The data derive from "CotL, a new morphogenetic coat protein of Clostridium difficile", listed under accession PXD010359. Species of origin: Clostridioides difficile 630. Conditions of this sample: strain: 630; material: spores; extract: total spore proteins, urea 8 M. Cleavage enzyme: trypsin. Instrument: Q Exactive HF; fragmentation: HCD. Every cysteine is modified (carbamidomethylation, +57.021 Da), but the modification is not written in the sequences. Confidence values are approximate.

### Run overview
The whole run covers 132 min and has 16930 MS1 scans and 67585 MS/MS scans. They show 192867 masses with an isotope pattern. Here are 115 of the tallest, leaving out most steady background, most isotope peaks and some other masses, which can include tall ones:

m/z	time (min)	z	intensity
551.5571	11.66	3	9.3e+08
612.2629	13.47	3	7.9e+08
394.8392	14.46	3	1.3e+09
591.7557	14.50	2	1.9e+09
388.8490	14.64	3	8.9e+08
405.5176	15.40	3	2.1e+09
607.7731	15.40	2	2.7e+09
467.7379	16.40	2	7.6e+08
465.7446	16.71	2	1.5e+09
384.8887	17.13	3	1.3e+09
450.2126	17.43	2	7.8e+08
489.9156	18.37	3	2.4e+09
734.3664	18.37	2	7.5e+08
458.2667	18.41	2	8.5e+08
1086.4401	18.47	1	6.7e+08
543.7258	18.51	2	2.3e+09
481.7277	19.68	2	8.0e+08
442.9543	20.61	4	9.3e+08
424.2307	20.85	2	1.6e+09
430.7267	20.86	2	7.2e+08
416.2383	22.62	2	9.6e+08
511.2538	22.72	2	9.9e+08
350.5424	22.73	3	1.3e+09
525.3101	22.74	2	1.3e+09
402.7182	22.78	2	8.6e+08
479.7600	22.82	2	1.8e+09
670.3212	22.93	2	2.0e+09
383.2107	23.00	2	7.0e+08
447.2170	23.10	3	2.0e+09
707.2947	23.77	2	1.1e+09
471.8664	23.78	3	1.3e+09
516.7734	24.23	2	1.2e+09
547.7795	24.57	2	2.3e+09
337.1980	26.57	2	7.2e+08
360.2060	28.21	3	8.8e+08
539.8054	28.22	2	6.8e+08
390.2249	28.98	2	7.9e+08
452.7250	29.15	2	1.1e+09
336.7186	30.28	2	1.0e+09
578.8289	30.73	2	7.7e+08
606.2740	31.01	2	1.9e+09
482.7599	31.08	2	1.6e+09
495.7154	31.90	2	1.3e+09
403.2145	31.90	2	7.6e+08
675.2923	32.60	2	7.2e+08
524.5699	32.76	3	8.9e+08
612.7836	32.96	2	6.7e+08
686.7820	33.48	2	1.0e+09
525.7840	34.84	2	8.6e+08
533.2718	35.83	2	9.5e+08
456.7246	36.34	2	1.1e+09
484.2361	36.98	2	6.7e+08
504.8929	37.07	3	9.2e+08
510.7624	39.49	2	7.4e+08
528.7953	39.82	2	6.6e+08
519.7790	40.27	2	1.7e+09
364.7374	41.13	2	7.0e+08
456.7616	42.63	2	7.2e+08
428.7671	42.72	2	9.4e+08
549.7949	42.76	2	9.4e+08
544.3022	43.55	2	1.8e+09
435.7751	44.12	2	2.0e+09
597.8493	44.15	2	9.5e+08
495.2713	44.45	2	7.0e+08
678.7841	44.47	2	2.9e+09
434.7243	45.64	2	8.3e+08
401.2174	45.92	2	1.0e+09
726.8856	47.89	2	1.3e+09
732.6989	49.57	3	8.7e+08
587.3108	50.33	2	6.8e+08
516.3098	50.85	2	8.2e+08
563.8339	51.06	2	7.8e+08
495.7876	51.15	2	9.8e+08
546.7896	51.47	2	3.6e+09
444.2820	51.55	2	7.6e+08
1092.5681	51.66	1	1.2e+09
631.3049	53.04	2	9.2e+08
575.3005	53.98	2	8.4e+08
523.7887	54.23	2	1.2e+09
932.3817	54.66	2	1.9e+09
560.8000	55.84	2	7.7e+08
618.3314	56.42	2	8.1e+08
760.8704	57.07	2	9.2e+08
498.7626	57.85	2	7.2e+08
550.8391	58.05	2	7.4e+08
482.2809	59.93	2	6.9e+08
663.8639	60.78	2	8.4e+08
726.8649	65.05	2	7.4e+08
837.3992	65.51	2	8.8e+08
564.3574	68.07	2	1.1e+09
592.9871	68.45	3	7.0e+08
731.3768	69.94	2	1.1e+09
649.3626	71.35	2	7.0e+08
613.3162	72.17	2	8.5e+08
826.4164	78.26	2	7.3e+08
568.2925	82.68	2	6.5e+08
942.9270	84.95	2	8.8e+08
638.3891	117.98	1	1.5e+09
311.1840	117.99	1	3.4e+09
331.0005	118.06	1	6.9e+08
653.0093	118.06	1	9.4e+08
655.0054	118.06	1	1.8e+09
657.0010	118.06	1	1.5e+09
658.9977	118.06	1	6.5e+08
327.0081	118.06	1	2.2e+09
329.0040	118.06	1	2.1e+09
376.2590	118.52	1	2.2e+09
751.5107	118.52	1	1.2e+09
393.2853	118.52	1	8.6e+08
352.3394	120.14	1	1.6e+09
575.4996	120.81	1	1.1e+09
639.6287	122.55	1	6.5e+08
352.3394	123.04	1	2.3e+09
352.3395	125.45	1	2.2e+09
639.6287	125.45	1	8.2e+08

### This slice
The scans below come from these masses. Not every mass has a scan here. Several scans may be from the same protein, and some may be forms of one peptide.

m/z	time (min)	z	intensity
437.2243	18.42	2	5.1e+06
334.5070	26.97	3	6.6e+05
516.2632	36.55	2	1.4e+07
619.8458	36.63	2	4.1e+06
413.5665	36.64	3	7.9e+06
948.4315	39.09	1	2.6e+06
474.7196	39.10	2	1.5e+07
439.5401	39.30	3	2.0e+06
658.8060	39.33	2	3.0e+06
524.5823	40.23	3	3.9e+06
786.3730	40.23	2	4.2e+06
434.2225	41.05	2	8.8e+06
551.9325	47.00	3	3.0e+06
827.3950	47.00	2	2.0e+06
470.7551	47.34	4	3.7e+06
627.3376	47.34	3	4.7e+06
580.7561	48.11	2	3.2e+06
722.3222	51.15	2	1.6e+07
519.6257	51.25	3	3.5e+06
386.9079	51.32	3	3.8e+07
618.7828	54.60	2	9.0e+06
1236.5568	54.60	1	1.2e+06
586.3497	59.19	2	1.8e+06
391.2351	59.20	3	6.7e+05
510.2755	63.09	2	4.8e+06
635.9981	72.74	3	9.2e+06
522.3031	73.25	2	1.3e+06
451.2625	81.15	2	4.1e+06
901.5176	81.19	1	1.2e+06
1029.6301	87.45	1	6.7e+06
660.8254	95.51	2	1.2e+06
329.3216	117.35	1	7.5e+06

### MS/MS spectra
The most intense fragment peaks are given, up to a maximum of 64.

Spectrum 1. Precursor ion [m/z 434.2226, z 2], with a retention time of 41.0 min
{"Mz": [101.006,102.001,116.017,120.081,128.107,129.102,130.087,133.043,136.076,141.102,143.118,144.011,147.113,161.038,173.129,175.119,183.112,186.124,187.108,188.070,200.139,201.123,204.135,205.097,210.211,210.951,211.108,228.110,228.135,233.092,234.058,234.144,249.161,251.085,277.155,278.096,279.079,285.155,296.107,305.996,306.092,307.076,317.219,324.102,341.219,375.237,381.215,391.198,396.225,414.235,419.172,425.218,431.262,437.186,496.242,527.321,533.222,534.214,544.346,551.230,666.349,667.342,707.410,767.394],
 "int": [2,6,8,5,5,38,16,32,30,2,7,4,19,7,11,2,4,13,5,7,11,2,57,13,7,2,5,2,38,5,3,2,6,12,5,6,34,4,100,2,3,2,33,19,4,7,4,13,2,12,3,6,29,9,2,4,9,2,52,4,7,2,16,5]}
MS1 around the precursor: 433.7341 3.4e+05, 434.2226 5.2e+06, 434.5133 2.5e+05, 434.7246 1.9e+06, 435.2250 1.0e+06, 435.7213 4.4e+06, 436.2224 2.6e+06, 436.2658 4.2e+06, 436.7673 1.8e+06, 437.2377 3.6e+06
Proposed peptides:
1. CYLNIGK: 98%
Identified fragments: y1-H2O at 129.102 | y1-NH3 at 130.087 | a1 at 133.043 | immonium Y at 136.076 | y1 at 147.113 | y2-H2O at 186.124 | y2-NH3 at 187.108 | LN-CO internal at 200.139 | y2 at 204.135 | LN internal at 228.135 | YL-CO internal at 249.161 | YL internal at 277.155 | NIG internal at 285.155 | a2 at 296.107 | b2-H2O at 306.092 | y3 at 317.219 | b2 at 324.102 | LNI internal at 341.219 | YLN internal at 391.198 | y4-NH3 at 414.235 | b3-H2O at 419.172 | prec-H2O++ at 425.218 | y4 at 431.262 | b3 at 437.186 | y5-NH3 at 527.321 | b4-H2O at 533.222 | y5 at 544.346 | b4 at 551.230 | y6 at 707.410
Further peaks fit a co-eluting peptide: VTGIDFSK, charge 2, m/z 433.73; its peaks: b2 at 201.123 | y2 at 234.144 | y3 at 381.215 | y4 at 496.242 | y6 at 666.349 | y7 at 767.394

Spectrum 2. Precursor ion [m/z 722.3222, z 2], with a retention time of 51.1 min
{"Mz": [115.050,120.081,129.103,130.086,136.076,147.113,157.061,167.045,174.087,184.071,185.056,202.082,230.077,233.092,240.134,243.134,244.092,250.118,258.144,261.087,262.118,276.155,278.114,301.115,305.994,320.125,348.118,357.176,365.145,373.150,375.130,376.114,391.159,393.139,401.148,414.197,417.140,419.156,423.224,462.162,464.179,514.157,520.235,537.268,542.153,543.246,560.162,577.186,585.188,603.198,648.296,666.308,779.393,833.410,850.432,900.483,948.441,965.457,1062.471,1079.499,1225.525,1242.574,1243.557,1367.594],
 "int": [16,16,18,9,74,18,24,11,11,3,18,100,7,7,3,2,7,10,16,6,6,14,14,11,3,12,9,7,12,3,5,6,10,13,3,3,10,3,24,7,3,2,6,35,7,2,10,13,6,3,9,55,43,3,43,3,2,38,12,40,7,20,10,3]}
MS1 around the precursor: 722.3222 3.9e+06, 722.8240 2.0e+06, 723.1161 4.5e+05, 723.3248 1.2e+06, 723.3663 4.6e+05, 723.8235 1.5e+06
Proposed peptides:
1. SNYNDAIENFEK: 99%
Identified fragments: immonium F at 120.081 | y1-H2O at 129.103 | y1-NH3 at 130.086 | immonium Y at 136.076 | y1 at 147.113 | a2 at 174.087 | b2-H2O at 184.071 | b2-NH3 at 185.056 | b2 at 202.082 | ND internal at 230.077 | IE internal at 243.134 | EN internal at 244.092 | NY-CO internal at 250.118 | y2-H2O at 258.144 | NF internal at 262.118 | y2 at 276.155 | NY internal at 278.114 | NDA internal at 301.115 | b3-NH3 at 348.118 | IEN internal at 357.176 | b3 at 365.145 | ENF-H2O internal at 373.150 | ENF internal at 391.159 | YND internal at 393.139 | NDAI internal at 414.197 | y3 at 423.224 | b4-NH3 at 462.162 | YNDA internal at 464.179 | y4-NH3 at 520.235 | y4 at 537.268 | b5-NH3 at 577.186 | y5-H2O at 648.296 | y5 at 666.308 | y6 at 779.393 | y7-NH3 at 833.410 | y7 at 850.432 | y8 at 965.457 | y9-NH3 at 1062.471 | y9 at 1079.499 | y10 at 1242.574

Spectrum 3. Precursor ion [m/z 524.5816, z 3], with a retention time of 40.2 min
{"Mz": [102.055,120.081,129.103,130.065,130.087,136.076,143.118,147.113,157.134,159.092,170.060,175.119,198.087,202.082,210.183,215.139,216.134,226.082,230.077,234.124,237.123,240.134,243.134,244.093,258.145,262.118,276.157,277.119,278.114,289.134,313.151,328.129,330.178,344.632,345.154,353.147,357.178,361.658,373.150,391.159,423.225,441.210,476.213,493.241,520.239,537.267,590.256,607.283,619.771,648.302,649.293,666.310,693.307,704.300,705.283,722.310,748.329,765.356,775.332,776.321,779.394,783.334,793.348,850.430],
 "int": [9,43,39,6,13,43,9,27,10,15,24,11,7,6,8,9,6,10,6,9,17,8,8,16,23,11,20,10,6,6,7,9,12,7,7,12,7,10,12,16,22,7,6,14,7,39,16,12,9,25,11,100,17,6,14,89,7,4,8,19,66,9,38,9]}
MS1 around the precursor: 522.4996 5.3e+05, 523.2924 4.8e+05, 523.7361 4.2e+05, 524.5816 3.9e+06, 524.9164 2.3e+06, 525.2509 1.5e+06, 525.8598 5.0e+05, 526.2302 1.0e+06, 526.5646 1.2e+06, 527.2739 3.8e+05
Against scan 2, this peptide measures about 128.09 Da heavier. Recurring here: that scan's y1, y2, y3, y4, y5, y6 and y7. Moved by the same mass: that scan's b2 to 330.178 (b3 here), b3 to 493.241 (b4 here).
Proposed peptides:
1. KSNYNDAIENFEK: 99%
Identified fragments: immonium E at 102.055 | immonium F at 120.081 | y1-H2O at 129.103 | y1-NH3 at 130.087 | immonium Y at 136.076 | y1 at 147.113 | SN internal at 202.082 | IE-CO internal at 215.139 | b2 at 216.134 | EN-H2O internal at 226.082 | ND internal at 230.077 | NF-CO internal at 234.124 | IE internal at 243.134 | EN internal at 244.093 | y2-H2O at 258.145 | NF internal at 262.118 | y2 at 276.157 | FE internal at 277.119 | NY internal at 278.114 | b3-NH3 at 313.151 | b3 at 330.178 | b6-NH3++ at 353.147 | IEN internal at 357.178 | b6++ at 361.658 | ENF-H2O internal at 373.150 | ENF internal at 391.159 | y3 at 423.225 | b4-NH3 at 476.213 | b4 at 493.241 | y4-NH3 at 520.239 | y4 at 537.267 | b5-NH3 at 590.256 | b5 at 607.283 | y5-H2O at 648.302 | y5 at 666.310 | b6-H2O at 704.300 | b6-NH3 at 705.283 | b6 at 722.310 | a7 at 765.356 | b7-H2O at 775.332 | b7-NH3 at 776.321 | y6 at 779.394 | b7 at 793.348 | y7 at 850.430

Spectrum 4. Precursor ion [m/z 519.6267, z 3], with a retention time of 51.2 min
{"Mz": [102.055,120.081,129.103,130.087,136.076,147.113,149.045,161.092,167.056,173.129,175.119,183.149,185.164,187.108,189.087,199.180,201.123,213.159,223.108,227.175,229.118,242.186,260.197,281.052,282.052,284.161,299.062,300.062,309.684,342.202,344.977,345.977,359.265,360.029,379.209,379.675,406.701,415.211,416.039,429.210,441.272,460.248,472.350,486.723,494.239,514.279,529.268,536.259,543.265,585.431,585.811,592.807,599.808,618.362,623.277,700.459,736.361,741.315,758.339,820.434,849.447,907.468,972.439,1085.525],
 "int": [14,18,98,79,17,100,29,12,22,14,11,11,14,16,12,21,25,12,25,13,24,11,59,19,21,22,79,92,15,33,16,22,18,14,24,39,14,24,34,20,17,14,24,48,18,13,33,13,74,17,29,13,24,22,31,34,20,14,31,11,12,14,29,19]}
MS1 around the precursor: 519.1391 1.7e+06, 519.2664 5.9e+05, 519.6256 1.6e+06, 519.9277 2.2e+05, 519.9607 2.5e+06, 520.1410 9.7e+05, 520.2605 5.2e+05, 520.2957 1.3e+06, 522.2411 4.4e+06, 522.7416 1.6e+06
Proposed peptides:
1. NDRKEDVDILVLK: 99%
Identified fragments: immonium E at 102.055 | y1-H2O at 129.103 | y1-NH3 at 130.087 | y1 at 147.113 | y2-H2O at 242.186 | y2 at 260.197 | DIL internal at 342.202 | y3 at 359.265 | b6++ at 379.675 | b7++ at 429.210 | VDIL internal at 441.272 | y4 at 472.350 | b8++ at 486.723 | b4 at 514.279 | b9++ at 543.265 | y5 at 585.431 | b10++ at 599.808 | y6 at 700.459 | b6-NH3 at 741.315 | b6 at 758.339 | b8 at 972.439 | b9 at 1085.525

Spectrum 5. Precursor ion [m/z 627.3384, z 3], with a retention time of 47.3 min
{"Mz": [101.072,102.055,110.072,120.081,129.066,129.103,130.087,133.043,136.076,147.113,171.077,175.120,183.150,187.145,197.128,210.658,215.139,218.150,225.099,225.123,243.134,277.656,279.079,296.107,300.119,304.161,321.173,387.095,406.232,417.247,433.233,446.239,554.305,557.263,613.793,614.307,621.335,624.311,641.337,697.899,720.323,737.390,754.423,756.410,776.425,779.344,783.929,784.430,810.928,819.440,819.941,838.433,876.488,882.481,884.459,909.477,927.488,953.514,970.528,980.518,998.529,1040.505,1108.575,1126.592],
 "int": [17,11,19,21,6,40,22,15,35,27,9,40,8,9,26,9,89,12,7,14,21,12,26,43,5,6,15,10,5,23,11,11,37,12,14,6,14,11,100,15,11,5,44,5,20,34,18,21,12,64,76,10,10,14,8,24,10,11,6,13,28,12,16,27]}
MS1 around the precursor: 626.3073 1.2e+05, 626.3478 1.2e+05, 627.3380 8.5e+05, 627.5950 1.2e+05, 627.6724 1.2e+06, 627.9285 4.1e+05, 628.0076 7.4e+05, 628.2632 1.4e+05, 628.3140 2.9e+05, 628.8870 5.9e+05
Proposed peptides:
1. ELAGDRITAAQISHIER: 99%
Identified fragments: immonium Q at 101.072 | a1 at 102.055 | immonium H at 110.072 | AG internal at 129.066 | y1 at 175.120 | a2 at 215.139 | SH internal at 225.099 | b2-H2O at 225.123 | b2 at 243.134 | y4++ at 277.656 | y2 at 304.161 | y5++ at 321.173 | y3 at 417.247 | y7-NH3++ at 433.233 | y4 at 554.305 | prec-H2O+++ at 621.335 | b6-H2O at 624.311 | y5 at 641.337 | y12++ at 697.899 | b7-H2O at 737.390 | y6 at 754.423 | y14++ at 783.929 | y14++ iso1 at 784.430 | y15-NH3++ at 810.928 | y15++ at 819.440 | y15++ iso1 at 819.941 | y7 at 882.481 | b9-H2O at 909.477 | b9 at 927.488 | y8 at 953.514 | a10 at 970.528 | b10-H2O at 980.518 | b10 at 998.529 | b11-H2O at 1108.575 | b11 at 1126.592

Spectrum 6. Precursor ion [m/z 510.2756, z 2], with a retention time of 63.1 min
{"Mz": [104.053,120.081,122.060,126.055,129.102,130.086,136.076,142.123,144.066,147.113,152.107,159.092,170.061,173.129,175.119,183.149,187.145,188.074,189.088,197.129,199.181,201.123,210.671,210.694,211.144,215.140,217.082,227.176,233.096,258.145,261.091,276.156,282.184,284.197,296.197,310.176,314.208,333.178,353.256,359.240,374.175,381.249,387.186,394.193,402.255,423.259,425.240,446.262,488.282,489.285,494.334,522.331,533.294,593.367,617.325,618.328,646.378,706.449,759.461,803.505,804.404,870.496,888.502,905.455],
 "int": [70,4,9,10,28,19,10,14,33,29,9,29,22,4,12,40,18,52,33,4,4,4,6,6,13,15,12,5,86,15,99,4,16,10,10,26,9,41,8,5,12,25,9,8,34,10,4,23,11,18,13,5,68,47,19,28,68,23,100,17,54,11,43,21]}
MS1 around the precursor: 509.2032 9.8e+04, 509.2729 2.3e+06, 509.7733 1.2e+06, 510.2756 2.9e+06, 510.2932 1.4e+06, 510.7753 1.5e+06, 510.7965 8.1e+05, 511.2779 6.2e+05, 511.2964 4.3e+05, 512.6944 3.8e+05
Proposed peptides:
1. MEILSLGEK: 99%
Identified fragments: immonium M at 104.053 | y1-H2O at 129.102 | y1-NH3 at 130.086 | y1 at 147.113 | LS-CO internal at 173.129 | IL-CO internal at 199.181 | LS internal at 201.123 | IL internal at 227.176 | a2 at 233.096 | y2-H2O at 258.145 | b2 at 261.091 | y2 at 276.156 | ILS-H2O internal at 296.197 | ILS internal at 314.208 | y3 at 333.178 | b3 at 374.175 | SLGE internal at 387.186 | y4 at 446.262 | y5 at 533.294 | y6 at 646.378 | y7 at 759.461 | y8-H2O at 870.496 | y8 at 888.502
Further peaks fit a co-eluting peptide: DTPIAVIYK, charge 2, m/z 510.29; its peaks: b2 at 217.082 | y2 at 310.176 | y3 at 423.259 | y4 at 522.331 | y5 at 593.367 | y6 at 706.449 | y7 at 803.505

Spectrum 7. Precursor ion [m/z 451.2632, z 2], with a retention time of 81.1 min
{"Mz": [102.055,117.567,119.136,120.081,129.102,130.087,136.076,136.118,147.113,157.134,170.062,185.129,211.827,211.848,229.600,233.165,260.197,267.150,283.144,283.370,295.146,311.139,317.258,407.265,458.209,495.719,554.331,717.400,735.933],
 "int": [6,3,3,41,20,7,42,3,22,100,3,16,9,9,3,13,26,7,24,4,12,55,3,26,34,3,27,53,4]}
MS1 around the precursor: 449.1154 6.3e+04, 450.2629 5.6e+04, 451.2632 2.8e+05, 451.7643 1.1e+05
Proposed peptides:
1. ALYFFIK: 99%
Identified fragments: immonium F at 120.081 | y1-H2O at 129.102 | y1-NH3 at 130.087 | immonium Y at 136.076 | y1 at 147.113 | a2 at 157.134 | b2 at 185.129 | y2 at 260.197 | FF-CO internal at 267.150 | YF-CO internal at 283.144 | FF internal at 295.146 | YF internal at 311.139 | y3 at 407.265 | YFF internal at 458.209 | y4 at 554.331 | y5 at 717.400

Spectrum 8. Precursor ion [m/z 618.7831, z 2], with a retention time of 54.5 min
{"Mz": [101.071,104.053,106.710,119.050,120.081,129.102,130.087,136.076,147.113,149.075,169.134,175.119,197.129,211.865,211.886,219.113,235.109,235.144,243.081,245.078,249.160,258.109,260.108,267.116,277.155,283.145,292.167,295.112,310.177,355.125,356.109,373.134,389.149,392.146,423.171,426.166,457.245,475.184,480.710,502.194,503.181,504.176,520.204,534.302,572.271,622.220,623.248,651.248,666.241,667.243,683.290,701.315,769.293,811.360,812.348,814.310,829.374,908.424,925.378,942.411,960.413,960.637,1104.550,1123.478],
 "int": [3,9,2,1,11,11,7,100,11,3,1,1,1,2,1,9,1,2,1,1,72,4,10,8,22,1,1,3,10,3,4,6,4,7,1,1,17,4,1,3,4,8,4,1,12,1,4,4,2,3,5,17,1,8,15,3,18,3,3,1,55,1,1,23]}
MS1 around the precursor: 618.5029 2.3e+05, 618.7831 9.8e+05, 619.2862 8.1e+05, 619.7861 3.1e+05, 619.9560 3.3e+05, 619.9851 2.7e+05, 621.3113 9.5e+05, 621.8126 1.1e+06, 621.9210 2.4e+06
Proposed peptides:
1. IYMQEDFYK: 99%
Identified fragments: immonium Q at 101.071 | immonium M at 104.053 | immonium F at 120.081 | y1-H2O at 129.102 | y1-NH3 at 130.087 | immonium Y at 136.076 | y1 at 147.113 | ED internal at 245.078 | a2 at 249.160 | QE internal at 258.109 | MQ internal at 260.108 | YM-CO internal at 267.116 | b2 at 277.155 | y2-H2O at 292.167 | YM internal at 295.112 | y2 at 310.177 | QED-H2O internal at 355.125 | QED internal at 373.134 | MQE internal at 389.149 | EDF internal at 392.146 | YMQ internal at 423.171 | DFY internal at 426.166 | y3 at 457.245 | y7++ at 480.710 | MQED internal at 504.176 | QEDF internal at 520.204 | y4 at 572.271 | y5 at 701.315 | y6-H2O at 811.360 | y6-NH3 at 812.348 | y6 at 829.374 | y7-H2O at 942.411 | y7 at 960.413 | y8 at 1123.478

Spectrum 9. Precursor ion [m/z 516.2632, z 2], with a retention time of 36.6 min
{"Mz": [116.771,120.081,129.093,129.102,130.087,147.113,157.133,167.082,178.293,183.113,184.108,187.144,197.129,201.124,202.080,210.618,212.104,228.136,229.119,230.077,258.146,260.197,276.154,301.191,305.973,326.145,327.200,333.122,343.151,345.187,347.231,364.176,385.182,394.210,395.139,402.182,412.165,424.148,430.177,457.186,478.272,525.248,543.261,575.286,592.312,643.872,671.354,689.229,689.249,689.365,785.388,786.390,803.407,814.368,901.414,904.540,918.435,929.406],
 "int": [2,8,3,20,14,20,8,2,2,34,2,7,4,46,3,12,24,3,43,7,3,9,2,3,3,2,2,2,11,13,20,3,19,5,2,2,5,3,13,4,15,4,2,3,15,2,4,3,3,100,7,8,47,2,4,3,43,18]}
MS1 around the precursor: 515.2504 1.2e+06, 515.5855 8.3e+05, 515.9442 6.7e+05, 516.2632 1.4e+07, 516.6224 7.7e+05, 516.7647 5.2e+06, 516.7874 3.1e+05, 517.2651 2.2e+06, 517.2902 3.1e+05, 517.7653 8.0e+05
Proposed peptides:
1. LDNPNMSLK: 99%
Identified fragments: y1-H2O at 129.102 | y1-NH3 at 130.087 | y1 at 147.113 | NP-CO internal at 184.108 | a2 at 201.124 | NP internal at 212.104 | b2 at 229.119 | DN internal at 230.077 | y2 at 260.197 | NPN internal at 326.145 | NMS internal at 333.122 | y6++ at 345.187 | y3 at 347.231 | PNMS internal at 430.177 | NPNM internal at 457.186 | y4 at 478.272 | PNMSL internal at 543.261 | y5-NH3 at 575.286 | y5 at 592.312 | y6-H2O at 671.354 | y6 at 689.365 | y7 at 803.407 | y8-NH3 at 901.414 | y8 at 918.435

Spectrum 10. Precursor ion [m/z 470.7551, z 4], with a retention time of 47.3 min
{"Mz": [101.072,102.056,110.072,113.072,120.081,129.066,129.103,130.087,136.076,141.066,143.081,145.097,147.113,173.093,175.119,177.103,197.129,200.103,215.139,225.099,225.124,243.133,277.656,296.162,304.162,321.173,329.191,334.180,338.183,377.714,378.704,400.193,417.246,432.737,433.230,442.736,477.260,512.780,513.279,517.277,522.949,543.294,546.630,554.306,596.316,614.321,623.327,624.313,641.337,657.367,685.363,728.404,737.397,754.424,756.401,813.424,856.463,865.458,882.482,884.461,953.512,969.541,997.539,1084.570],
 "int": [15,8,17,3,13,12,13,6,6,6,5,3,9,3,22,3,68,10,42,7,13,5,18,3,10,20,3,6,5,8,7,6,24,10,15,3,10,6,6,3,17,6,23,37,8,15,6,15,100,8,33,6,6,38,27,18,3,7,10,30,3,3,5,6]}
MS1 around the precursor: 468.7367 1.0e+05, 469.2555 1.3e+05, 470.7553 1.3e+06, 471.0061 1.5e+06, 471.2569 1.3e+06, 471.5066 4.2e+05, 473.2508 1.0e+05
Same neutral mass as scan 5, at another charge and at about the same time. Shared peaks include that scan's y3, y4, y4++, y5, y5++, y6, y7 and y8.
Proposed peptides:
1. ELAGDRITAAQISHIER: 99%
Identified fragments: immonium Q at 101.072 | a1 at 102.056 | immonium H at 110.072 | AG internal at 129.066 | AA internal at 143.081 | TA-CO internal at 145.097 | TA internal at 173.093 | y1 at 175.119 | AQ internal at 200.103 | a2 at 215.139 | SH internal at 225.099 | b2-H2O at 225.124 | b2 at 243.133 | y4++ at 277.656 | b3-H2O at 296.162 | y2 at 304.162 | y5++ at 321.173 | ISH internal at 338.183 | y6++ at 377.714 | AGDR internal at 400.193 | y3 at 417.246 | y7-H2O++ at 432.737 | y7-NH3++ at 433.230 | y8++ at 477.260 | y9++ at 512.780 | y9++ iso1 at 513.279 | y14+++ at 522.949 | y15+++ at 546.630 | y4 at 554.306 | y5-H2O at 623.327 | b6-H2O at 624.313 | y5 at 641.337 | b7-H2O at 737.397 | y6 at 754.424 | b8 at 856.463 | y7-NH3 at 865.458 | y7 at 882.482 | y8 at 953.512

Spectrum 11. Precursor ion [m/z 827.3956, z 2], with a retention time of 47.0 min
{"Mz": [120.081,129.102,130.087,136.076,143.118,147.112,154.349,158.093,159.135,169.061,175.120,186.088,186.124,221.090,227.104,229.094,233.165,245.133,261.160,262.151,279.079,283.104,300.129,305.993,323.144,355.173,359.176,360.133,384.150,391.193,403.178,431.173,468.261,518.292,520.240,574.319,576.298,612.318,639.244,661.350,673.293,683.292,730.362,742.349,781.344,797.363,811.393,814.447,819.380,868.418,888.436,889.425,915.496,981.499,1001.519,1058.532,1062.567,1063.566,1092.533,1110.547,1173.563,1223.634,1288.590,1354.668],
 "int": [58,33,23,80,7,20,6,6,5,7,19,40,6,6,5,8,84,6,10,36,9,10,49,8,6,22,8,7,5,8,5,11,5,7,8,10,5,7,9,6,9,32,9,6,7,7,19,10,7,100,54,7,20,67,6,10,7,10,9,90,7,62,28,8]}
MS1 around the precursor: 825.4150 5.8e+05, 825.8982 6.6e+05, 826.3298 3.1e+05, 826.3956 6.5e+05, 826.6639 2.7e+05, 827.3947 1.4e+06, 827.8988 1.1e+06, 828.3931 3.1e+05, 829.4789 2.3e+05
Proposed peptides:
1. ANNMLEIGKYEESR: 99%
Identified fragments: immonium Y at 136.076 | a2 at 158.093 | b2-NH3 at 169.061 | y1 at 175.120 | b2 at 186.088 | GK internal at 186.124 | NN internal at 229.094 | ML internal at 245.133 | y2 at 262.151 | b3-NH3 at 283.104 | b3 at 300.129 | NML internal at 359.176 | NNM internal at 360.133 | y3 at 391.193 | a4 at 403.178 | b4 at 431.173 | y4 at 520.240 | y10++ at 612.318 | b6 at 673.293 | y5 at 683.292 | y6 at 811.393 | y7 at 868.418 | y8 at 981.499 | y9-H2O at 1092.533 | y9 at 1110.547 | y10 at 1223.634 | y11 at 1354.668

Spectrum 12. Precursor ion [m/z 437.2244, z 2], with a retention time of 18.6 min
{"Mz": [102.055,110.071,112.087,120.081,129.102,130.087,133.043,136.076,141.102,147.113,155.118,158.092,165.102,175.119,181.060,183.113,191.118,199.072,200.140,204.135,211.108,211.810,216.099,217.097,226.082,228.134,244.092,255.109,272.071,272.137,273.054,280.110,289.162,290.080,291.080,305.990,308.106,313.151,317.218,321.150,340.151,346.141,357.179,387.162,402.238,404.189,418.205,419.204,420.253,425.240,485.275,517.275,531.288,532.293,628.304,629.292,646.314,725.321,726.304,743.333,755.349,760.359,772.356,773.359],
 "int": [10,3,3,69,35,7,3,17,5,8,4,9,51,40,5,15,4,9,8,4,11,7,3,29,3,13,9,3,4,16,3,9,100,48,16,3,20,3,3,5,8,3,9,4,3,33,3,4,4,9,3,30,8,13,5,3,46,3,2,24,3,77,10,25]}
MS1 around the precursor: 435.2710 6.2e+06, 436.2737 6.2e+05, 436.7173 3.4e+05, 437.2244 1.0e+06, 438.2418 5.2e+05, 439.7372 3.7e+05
Proposed peptides:
1. INEIDNR: 99%
Identified fragments: immonium E at 102.055 | immonium R-NH3 at 112.087 | y1-NH3 at 158.092 | y1 at 175.119 | a2 at 200.140 | b2-NH3 at 211.108 | NE-CO internal at 216.099 | NE-H2O internal at 226.082 | b2 at 228.134 | NE internal at 244.092 | y2-NH3 at 272.137 | y2 at 289.162 | b3-NH3 at 340.151 | b3 at 357.179 | y3-NH3 at 387.162 | y3 at 404.189 | y4 at 517.275 | y5-H2O at 628.304 | y5-NH3 at 629.292 | y5 at 646.314 | y6-NH3 at 743.333 | y6 at 760.359

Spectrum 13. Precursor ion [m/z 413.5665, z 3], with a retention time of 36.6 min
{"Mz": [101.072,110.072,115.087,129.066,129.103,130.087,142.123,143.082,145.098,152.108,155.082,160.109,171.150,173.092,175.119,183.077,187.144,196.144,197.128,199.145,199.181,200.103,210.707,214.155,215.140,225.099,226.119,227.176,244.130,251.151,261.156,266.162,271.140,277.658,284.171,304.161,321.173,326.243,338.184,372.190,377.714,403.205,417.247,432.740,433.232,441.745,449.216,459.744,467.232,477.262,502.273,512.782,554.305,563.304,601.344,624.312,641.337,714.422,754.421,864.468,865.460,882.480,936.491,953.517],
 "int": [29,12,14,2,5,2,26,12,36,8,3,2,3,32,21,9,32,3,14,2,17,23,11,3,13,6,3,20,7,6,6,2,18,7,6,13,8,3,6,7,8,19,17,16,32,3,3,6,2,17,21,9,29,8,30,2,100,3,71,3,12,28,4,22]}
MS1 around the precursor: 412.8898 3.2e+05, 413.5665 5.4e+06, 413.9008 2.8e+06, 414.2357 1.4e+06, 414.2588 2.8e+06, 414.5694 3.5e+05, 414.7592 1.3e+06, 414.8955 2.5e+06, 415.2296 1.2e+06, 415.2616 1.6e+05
Relative to scan 10, the neutral mass is about 641.31 Da lighter. Recurring here: that scan's y5, y5++, y6, y6++, y7, y8, y8++ and y9++.
Proposed peptides:
1. ITAAQISHIER: 99%
Identified fragments: immonium Q at 101.072 | immonium H at 110.072 | AA-CO internal at 115.087 | AA internal at 143.082 | TA-CO internal at 145.098 | TA-H2O internal at 155.082 | TA internal at 173.092 | y1 at 175.119 | a2 at 187.144 | b2-H2O at 197.128 | AQ internal at 200.103 | b2 at 215.140 | SH internal at 225.099 | TAA-H2O internal at 226.119 | TAA internal at 244.130 | HI internal at 251.151 | AAQ internal at 271.140 | y4++ at 277.658 | y2 at 304.161 | y5++ at 321.173 | ISH internal at 338.184 | TAAQ internal at 372.190 | y6++ at 377.714 | y3 at 417.247 | y7-H2O++ at 432.740 | y7-NH3++ at 433.232 | y7++ at 441.745 | y8++ at 477.262 | y9++ at 512.782 | y4 at 554.305 | y10++ at 563.304 | y5-NH3 at 624.312 | y5 at 641.337 | y6 at 754.421 | y7-H2O at 864.468 | y7-NH3 at 865.460 | y7 at 882.480 | y8-NH3 at 936.491 | y8 at 953.517
Further peaks fit a co-eluting peptide: ILVVGGGGR, charge 2, m/z 414.26; its peaks: b2 at 227.176 | b3 at 326.243 | y5 at 403.205 | y6 at 502.273 | y7 at 601.344 | y8 at 714.422

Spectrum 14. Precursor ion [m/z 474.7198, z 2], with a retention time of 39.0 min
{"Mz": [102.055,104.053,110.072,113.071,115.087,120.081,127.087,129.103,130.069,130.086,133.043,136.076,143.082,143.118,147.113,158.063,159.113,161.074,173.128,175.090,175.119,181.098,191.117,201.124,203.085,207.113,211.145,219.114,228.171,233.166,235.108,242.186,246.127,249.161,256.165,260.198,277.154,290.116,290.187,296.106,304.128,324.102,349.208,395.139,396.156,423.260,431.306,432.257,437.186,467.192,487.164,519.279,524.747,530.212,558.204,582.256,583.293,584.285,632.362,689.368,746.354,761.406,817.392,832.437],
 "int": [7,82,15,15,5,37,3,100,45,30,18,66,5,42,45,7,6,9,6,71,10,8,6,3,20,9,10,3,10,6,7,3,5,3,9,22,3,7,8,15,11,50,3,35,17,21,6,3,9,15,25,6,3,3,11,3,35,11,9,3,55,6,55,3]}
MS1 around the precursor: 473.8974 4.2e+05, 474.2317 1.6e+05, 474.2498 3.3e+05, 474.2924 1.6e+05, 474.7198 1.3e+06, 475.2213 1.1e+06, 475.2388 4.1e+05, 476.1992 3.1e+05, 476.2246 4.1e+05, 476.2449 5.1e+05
Proposed peptides:
1. MAYCYIK: 99%
Identified fragments: immonium M at 104.053 | y1-H2O at 129.103 | y1-NH3 at 130.086 | immonium C(cam) at 133.043 | immonium Y at 136.076 | y1 at 147.113 | a2 at 175.090 | b2 at 203.085 | AY-CO internal at 207.113 | AY internal at 235.108 | y2-H2O at 242.186 | YI-CO internal at 249.161 | y2 at 260.198 | YI internal at 277.154 | YC-CO internal at 296.106 | YC internal at 324.102 | AYC internal at 395.139 | y3 at 423.260 | CYI internal at 437.186 | YCY internal at 487.164 | AYCY internal at 558.204 | y4 at 583.293 | y5 at 746.354 | y6 at 817.392

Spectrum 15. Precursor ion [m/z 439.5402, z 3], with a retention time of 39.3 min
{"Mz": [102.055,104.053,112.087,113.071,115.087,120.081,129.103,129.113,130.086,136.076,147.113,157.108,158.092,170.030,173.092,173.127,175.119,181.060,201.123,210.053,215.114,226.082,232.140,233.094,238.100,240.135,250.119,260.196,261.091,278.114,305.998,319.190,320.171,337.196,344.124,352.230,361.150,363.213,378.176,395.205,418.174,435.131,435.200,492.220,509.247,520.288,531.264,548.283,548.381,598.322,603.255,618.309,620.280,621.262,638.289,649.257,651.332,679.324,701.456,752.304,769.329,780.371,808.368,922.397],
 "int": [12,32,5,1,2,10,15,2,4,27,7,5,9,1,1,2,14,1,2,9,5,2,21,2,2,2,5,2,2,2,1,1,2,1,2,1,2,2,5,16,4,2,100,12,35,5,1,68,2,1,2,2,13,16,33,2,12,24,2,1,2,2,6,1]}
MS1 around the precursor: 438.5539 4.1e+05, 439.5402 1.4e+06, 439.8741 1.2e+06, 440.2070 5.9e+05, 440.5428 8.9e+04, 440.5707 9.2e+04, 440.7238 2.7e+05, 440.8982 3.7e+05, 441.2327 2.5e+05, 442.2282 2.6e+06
Proposed peptides:
1. RYDLMENYGR: 99%
Identified fragments: immonium E at 102.055 | immonium M at 104.053 | immonium R-NH3 at 112.087 | a1 at 129.113 | immonium Y at 136.076 | y1-H2O at 157.108 | y1-NH3 at 158.092 | y1 at 175.119 | y2-NH3 at 215.114 | y2 at 232.140 | ME-CO internal at 233.094 | NY-CO internal at 250.119 | ME internal at 261.091 | NY internal at 278.114 | b2 at 320.171 | y3-NH3 at 378.176 | y3 at 395.205 | b3-NH3 at 418.174 | b3 at 435.200 | y4-NH3 at 492.220 | y4 at 509.247 | a4 at 520.288 | b4 at 548.283 | y5-H2O at 620.280 | y5-NH3 at 621.262 | y5 at 638.289 | a5 at 651.332 | b5 at 679.324 | y6-NH3 at 752.304 | y6 at 769.329 | a6 at 780.371 | b6 at 808.368

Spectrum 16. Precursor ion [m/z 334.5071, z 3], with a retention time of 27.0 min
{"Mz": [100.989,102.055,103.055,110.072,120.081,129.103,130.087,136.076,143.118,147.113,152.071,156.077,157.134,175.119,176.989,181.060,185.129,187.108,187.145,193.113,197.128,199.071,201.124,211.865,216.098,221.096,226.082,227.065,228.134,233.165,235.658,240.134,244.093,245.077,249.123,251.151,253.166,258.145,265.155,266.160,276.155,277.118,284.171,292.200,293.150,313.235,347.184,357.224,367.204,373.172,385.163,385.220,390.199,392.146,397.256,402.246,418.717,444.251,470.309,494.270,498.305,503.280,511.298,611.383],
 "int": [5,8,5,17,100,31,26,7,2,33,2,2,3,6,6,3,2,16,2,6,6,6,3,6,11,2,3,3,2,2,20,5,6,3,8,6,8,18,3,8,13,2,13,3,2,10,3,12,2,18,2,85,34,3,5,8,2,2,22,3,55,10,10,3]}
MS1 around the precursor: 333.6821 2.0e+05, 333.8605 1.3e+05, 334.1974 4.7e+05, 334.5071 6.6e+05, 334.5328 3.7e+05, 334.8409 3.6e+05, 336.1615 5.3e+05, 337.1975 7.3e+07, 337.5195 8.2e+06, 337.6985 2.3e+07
Proposed peptides:
1. FEDVNIHK: 95%
Identified fragments: immonium E at 102.055 | immonium H at 110.072 | immonium F at 120.081 | y1-H2O at 129.103 | y1-NH3 at 130.087 | y1 at 147.113 | a2 at 249.123 | y2-H2O at 266.160 | b2 at 277.118 | y2 at 284.171 | b3 at 392.146 | y3 at 397.256 | y7-H2O++ at 418.717 | y4-NH3 at 494.270 | y4 at 511.298
Further peaks fit a co-eluting peptide: LRDIINEK, charge 3, m/z 334.20; its peaks: y2 at 276.155 | b3 at 385.220 | y3 at 390.199 | b4 at 498.305 | y4 at 503.280 | b5 at 611.383

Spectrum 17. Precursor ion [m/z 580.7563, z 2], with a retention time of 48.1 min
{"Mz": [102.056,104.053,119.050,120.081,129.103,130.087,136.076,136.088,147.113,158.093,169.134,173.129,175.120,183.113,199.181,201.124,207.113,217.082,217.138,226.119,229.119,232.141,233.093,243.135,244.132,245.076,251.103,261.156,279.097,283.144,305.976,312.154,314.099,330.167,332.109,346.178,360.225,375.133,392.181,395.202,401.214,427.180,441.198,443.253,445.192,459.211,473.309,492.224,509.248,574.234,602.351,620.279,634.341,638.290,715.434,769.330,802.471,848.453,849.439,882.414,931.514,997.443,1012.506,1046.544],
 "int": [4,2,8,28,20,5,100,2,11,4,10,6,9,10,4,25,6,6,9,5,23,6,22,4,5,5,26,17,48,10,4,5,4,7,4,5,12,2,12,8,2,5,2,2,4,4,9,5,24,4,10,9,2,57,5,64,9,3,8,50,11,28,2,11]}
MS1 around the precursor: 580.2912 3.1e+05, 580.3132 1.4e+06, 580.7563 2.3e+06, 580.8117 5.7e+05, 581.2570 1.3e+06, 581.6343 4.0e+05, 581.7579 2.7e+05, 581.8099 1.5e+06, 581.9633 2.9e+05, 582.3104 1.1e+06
Relative to scan 15, the neutral mass is about 156.10 Da lighter. Shared peaks include that scan's y1, y2, y3, y4, y5 and y6. Moved by the same mass: scan 15's b3 to 279.097 (b2 here), b4 to 392.181 (b3 here).
Proposed peptides:
1. YDLMENYGR: 99%
Identified fragments: immonium E at 102.056 | immonium M at 104.053 | immonium Y at 136.076 | y1-NH3 at 158.093 | y1 at 175.120 | DL-CO internal at 201.124 | DL internal at 229.119 | y2 at 232.141 | a2 at 251.103 | b2 at 279.097 | MEN internal at 375.133 | b3 at 392.181 | y3 at 395.202 | y4-NH3 at 492.224 | y4 at 509.248 | y5-H2O at 620.279 | y5 at 638.290 | y6 at 769.330 | y7 at 882.414 | y8 at 997.443

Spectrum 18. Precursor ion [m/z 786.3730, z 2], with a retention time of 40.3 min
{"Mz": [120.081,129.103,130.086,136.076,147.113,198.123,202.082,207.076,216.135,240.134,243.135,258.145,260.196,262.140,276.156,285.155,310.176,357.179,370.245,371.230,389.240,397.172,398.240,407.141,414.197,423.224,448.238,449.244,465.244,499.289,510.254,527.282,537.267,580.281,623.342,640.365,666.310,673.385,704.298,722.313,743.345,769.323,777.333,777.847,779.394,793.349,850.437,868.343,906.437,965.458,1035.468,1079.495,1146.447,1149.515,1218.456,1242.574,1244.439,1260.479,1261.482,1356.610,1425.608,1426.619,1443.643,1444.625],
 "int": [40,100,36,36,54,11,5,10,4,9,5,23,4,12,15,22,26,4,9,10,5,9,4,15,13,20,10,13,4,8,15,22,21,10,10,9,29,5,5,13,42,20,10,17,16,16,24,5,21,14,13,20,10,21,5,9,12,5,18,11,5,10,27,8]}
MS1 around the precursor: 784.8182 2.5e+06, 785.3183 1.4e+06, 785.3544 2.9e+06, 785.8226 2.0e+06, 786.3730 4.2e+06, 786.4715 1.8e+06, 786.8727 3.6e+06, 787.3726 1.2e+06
Same neutral mass as scan 3, at another charge and at about the same time. The peaks in common include that scan's b7, y1, y2, y3, y4, y5, y6 and y7.
Proposed peptides:
1. KSNYNDAIENFEK: 99%
Identified fragments: immonium F at 120.081 | y1-H2O at 129.103 | y1-NH3 at 130.086 | immonium Y at 136.076 | y1 at 147.113 | b2-H2O at 198.123 | SN internal at 202.082 | b2 at 216.135 | IE internal at 243.135 | y2-H2O at 258.145 | y2 at 276.156 | IEN internal at 357.179 | b7++ at 397.172 | NDAI internal at 414.197 | y3 at 423.224 | y4 at 537.267 | y5 at 666.310 | b6-H2O at 704.298 | b6 at 722.313 | prec-NH3++ at 777.847 | y6 at 779.394 | b7 at 793.349 | y7 at 850.437 | b8 at 906.437 | y8 at 965.458 | b9 at 1035.468 | y9 at 1079.495 | b10 at 1149.515 | y10 at 1242.574 | y11 at 1356.610 | y12-NH3 at 1426.619 | y12 at 1443.643

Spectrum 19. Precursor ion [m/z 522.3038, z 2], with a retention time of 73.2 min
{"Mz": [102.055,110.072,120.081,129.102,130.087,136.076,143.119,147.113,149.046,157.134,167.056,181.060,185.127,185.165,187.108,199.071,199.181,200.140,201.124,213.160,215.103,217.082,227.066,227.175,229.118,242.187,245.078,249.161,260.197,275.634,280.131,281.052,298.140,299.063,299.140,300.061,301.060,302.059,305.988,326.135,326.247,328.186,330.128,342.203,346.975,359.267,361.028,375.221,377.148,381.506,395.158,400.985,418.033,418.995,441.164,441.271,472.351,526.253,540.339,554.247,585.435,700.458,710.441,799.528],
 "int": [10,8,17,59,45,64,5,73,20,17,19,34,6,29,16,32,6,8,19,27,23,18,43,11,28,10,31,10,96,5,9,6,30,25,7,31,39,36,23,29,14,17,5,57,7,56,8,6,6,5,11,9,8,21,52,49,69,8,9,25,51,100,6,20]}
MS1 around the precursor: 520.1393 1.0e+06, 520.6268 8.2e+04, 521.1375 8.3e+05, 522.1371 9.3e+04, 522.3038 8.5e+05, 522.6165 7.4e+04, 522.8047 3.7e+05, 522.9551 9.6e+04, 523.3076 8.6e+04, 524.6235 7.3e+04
Compared with scan 4, this peptide measures about 513.27 Da lighter. Recurring here: scan 4's y1, y2, y3, y4, y5 and y6. Shifted by that mass: scan 4's b6 to 245.078 (b2 here).
Proposed peptides:
1. EDVDILVLK: 99%
Identified fragments: a1 at 102.055 | y1-H2O at 129.102 | y1-NH3 at 130.087 | y1 at 147.113 | LV-CO internal at 185.165 | DV-CO internal at 187.108 | IL-CO internal at 199.181 | DI-CO internal at 201.124 | LV internal at 213.160 | DV internal at 215.103 | a2 at 217.082 | b2-H2O at 227.066 | IL internal at 227.175 | DI internal at 229.118 | y2-H2O at 242.187 | b2 at 245.078 | y2 at 260.197 | b3-H2O at 326.135 | ILV internal at 326.247 | VDI internal at 328.186 | DVD internal at 330.128 | DIL internal at 342.203 | y3 at 359.267 | b4-H2O at 441.164 | VDIL internal at 441.271 | y4 at 472.351 | b5-H2O at 554.247 | y5 at 585.435 | y6 at 700.458 | y7 at 799.528

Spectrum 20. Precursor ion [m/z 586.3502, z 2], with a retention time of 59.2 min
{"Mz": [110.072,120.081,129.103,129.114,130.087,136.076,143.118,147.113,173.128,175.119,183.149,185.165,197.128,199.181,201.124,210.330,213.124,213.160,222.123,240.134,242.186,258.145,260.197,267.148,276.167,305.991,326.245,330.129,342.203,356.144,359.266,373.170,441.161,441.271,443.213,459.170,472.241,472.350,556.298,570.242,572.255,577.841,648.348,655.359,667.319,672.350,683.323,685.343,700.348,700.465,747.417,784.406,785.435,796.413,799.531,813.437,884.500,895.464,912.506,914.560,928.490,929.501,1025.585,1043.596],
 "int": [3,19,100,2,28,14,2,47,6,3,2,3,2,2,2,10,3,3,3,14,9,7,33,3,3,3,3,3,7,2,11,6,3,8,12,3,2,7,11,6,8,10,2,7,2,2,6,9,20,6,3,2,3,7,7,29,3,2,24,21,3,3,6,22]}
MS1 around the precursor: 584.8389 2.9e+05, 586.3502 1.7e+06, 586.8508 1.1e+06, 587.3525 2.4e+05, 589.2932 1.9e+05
Against scan 19, the neutral mass is about 128.09 Da heavier. Recurring here: scan 19's y1, y2, y3, y4, y6 and y7. Moved by the same mass: that scan's b2 to 373.170 (b3 here).
Proposed peptides:
1. KEDVDILVLK: 99%
Identified fragments: y1-H2O at 129.103 | y1-NH3 at 130.087 | y1 at 147.113 | LV-CO internal at 185.165 | LV internal at 213.160 | b2-H2O at 240.134 | y2-H2O at 242.186 | b2 at 258.145 | y2 at 260.197 | ILV internal at 326.245 | DVD internal at 330.129 | DIL internal at 342.203 | b3-NH3 at 356.144 | y3 at 359.266 | b3 at 373.170 | VDIL internal at 441.271 | DVDI internal at 443.213 | EDVD internal at 459.170 | b4 at 472.241 | y4 at 472.350 | b5-NH3 at 570.242 | prec-NH3++ at 577.841 | b6-NH3 at 683.323 | b6 at 700.348 | y6 at 700.465 | b7-NH3 at 796.413 | y7 at 799.531 | b7 at 813.437 | b8 at 912.506 | y8 at 914.560 | b9 at 1025.585 | y9 at 1043.596

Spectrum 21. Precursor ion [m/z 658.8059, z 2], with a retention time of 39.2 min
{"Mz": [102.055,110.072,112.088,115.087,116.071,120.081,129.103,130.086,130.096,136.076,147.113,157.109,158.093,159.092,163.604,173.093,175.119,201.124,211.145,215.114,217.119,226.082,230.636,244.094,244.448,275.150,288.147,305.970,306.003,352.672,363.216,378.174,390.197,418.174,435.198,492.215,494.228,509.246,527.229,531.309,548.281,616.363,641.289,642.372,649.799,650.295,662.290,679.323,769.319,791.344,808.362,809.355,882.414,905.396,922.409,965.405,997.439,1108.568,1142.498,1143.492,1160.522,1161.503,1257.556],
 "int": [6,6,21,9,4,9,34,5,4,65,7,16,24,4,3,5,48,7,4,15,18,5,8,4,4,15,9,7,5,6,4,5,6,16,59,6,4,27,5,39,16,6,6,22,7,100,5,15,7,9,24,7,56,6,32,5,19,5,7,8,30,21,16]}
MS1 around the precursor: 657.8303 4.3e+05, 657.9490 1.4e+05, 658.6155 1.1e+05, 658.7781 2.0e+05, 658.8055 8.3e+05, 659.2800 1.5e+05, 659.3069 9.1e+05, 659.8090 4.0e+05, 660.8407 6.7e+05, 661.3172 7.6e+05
Same neutral mass as scan 15, in a different charge state and at about the same time. The peaks in common include scan 15's b3, b4, b5, b6, y1 and y4.
Proposed peptides:
1. RYDLMENYGR: 99%
Identified fragments: immonium E at 102.055 | immonium R-NH3 at 112.088 | immonium Y at 136.076 | y1-H2O at 157.109 | y1-NH3 at 158.093 | y1 at 175.119 | y2-NH3 at 215.114 | EN-H2O internal at 226.082 | EN internal at 244.094 | y3-NH3 at 378.174 | b3-NH3 at 418.174 | b3 at 435.198 | y4-NH3 at 492.215 | y4 at 509.246 | b4 at 548.281 | prec-H2O++ at 649.799 | prec-NH3++ at 650.295 | b5-NH3 at 662.290 | b5 at 679.323 | b6-NH3 at 791.344 | b6 at 808.362 | y7 at 882.414 | b7 at 922.409 | y8 at 997.439 | b9 at 1142.498 | b9 iso1 at 1143.492

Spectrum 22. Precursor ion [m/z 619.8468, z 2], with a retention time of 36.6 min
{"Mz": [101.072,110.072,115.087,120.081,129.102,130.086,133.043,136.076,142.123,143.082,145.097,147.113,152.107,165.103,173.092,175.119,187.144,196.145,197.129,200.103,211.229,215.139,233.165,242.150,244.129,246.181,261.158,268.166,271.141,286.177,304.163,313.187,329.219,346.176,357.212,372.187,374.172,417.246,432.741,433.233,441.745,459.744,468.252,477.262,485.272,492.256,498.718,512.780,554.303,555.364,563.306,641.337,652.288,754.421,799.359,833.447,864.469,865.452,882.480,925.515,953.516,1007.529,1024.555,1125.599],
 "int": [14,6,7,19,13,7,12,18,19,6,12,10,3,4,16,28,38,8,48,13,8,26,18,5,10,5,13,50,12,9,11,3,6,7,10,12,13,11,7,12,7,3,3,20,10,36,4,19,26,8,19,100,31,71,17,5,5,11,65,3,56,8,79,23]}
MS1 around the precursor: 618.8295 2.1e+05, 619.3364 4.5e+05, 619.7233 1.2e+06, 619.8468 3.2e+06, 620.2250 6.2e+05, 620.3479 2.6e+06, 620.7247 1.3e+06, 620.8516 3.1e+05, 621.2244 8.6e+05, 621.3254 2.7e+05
Same neutral mass as scan 13, at another charge and at about the same time. Shared peaks include scan 13's y5, y6, y7, y7++, y8, y8++, y9++ and y10++.
Proposed peptides:
1. ITAAQISHIER: 99%
Identified fragments: immonium Q at 101.072 | immonium H at 110.072 | AA-CO internal at 115.087 | AA internal at 143.082 | TA-CO internal at 145.097 | TA internal at 173.092 | y1 at 175.119 | a2 at 187.144 | b2-H2O at 197.129 | AQ internal at 200.103 | b2 at 215.139 | QI internal at 242.150 | TAA internal at 244.129 | b3-H2O at 268.166 | AAQ internal at 271.141 | b3 at 286.177 | y2 at 304.163 | AQI internal at 313.187 | a4 at 329.219 | b4 at 357.212 | TAAQ internal at 372.187 | y3 at 417.246 | y7-H2O++ at 432.741 | y7-NH3++ at 433.233 | y7++ at 441.745 | y8++ at 477.262 | b5 at 485.272 | y9++ at 512.780 | y4 at 554.303 | y10++ at 563.306 | y5 at 641.337 | y6 at 754.421 | y7-H2O at 864.469 | y7-NH3 at 865.452 | y7 at 882.480 | y8 at 953.516 | y9-NH3 at 1007.529 | y9 at 1024.555 | y10 at 1125.599

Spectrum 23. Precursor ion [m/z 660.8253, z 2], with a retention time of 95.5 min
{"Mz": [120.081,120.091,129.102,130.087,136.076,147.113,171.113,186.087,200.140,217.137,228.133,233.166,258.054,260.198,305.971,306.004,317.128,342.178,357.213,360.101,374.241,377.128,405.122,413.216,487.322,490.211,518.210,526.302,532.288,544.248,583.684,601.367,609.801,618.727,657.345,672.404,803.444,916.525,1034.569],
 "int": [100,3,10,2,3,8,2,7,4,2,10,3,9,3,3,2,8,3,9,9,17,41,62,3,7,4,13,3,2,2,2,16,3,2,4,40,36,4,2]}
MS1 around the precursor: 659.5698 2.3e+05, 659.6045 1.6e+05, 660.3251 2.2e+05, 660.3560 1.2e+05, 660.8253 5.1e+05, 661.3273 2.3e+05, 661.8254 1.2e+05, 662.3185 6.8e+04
Proposed peptides:
1. CN[-17.0265]FLMANINLK: 75%
Identified fragments: immonium F at 120.081 | y1-H2O at 129.102 | y1-NH3 at 130.087 | y1 at 147.113 | AN internal at 186.087 | NI-CO internal at 200.140 | NI internal at 228.133 | b2 at 258.054 | y2 at 260.198 | MAN internal at 317.128 | NIN internal at 342.178 | y3-NH3 at 357.213 | y3 at 374.241 | a3 at 377.128 | b3 at 405.122 | ANIN internal at 413.216 | y4 at 487.322 | a4 at 490.211 | b4 at 518.210 | y5 at 601.367 | y6 at 672.404 | y7 at 803.444 | y8 at 916.525

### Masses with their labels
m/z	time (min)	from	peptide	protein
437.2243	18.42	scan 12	INEIDNR	Transcriptional regulator, TPR family (Q181S0)
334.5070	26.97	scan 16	FEDVNIHK	Transcriptional regulator, TPR family (Q181S0)
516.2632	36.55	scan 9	LDNPNMSLK	Transcriptional regulator, TPR family (Q181S0)
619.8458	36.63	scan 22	ITAAQISHIER	Transcriptional regulator, TPR family (Q181S0)
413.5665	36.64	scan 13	ITAAQISHIER	Transcriptional regulator, TPR family (Q181S0)
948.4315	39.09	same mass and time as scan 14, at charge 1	MAYCYIK	Transcriptional regulator, TPR family (Q181S0)
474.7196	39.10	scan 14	MAYCYIK	Transcriptional regulator, TPR family (Q181S0)
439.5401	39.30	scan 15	RYDLMENYGR	Transcriptional regulator, TPR family (Q181S0)
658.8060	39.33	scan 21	RYDLMENYGR	Transcriptional regulator, TPR family (Q181S0)
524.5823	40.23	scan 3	KSNYNDAIENFEK	Transcriptional regulator, TPR family (Q181S0)
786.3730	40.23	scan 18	KSNYNDAIENFEK	Transcriptional regulator, TPR family (Q181S0)
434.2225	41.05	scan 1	CYLNIGK	Transcriptional regulator, TPR family (Q181S0)
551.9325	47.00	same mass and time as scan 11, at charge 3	ANNMLEIGKYEESR	Transcriptional regulator, TPR family (Q181S0)
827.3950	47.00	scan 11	ANNMLEIGKYEESR	Transcriptional regulator, TPR family (Q181S0)
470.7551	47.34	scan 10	ELAGDRITAAQISHIER	Transcriptional regulator, TPR family (Q181S0)
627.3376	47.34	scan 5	ELAGDRITAAQISHIER	Transcriptional regulator, TPR family (Q181S0)
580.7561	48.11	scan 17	YDLMENYGR	Transcriptional regulator, TPR family (Q181S0)
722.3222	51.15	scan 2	SNYNDAIENFEK	Transcriptional regulator, TPR family (Q181S0)
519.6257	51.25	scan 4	NDRKEDVDILVLK	Transcriptional regulator, TPR family (Q181S0)
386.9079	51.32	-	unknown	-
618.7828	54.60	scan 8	IYMQEDFYK	Transcriptional regulator, TPR family (Q181S0)
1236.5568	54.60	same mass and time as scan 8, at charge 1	IYMQEDFYK	Transcriptional regulator, TPR family (Q181S0)
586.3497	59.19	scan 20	KEDVDILVLK	Transcriptional regulator, TPR family (Q181S0)
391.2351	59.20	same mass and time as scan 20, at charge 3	KEDVDILVLK	Transcriptional regulator, TPR family (Q181S0)
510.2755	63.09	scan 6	MEILSLGEK	Transcriptional regulator, TPR family (Q181S0)
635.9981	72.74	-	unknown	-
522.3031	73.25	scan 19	EDVDILVLK	Transcriptional regulator, TPR family (Q181S0)
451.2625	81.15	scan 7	ALYFFIK	Transcriptional regulator, TPR family (Q181S0)
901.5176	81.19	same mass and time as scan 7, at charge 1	ALYFFIK	Transcriptional regulator, TPR family (Q181S0)
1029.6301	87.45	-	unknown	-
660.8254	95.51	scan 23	CN[-17.0265]FLMANINLK (uncertain)	Transcriptional regulator, TPR family (Q181S0), if the peptide is right
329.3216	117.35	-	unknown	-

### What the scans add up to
- Scans 1, 2, 3, 4, 5, 6, 7, 8, 9, 10, 11, 12, 13, 14, 15, 16, 17, 18, 19, 20, 21 and 22: 18 peptides of Transcriptional regulator, TPR family (CD630_36680, Q181S0). These scans cover residues 1-9, 23-39, 107-116, 128-147, 157-172, 190-197, 203-218 and 223-256 of its 430 residues. Scan 23 may belong here too.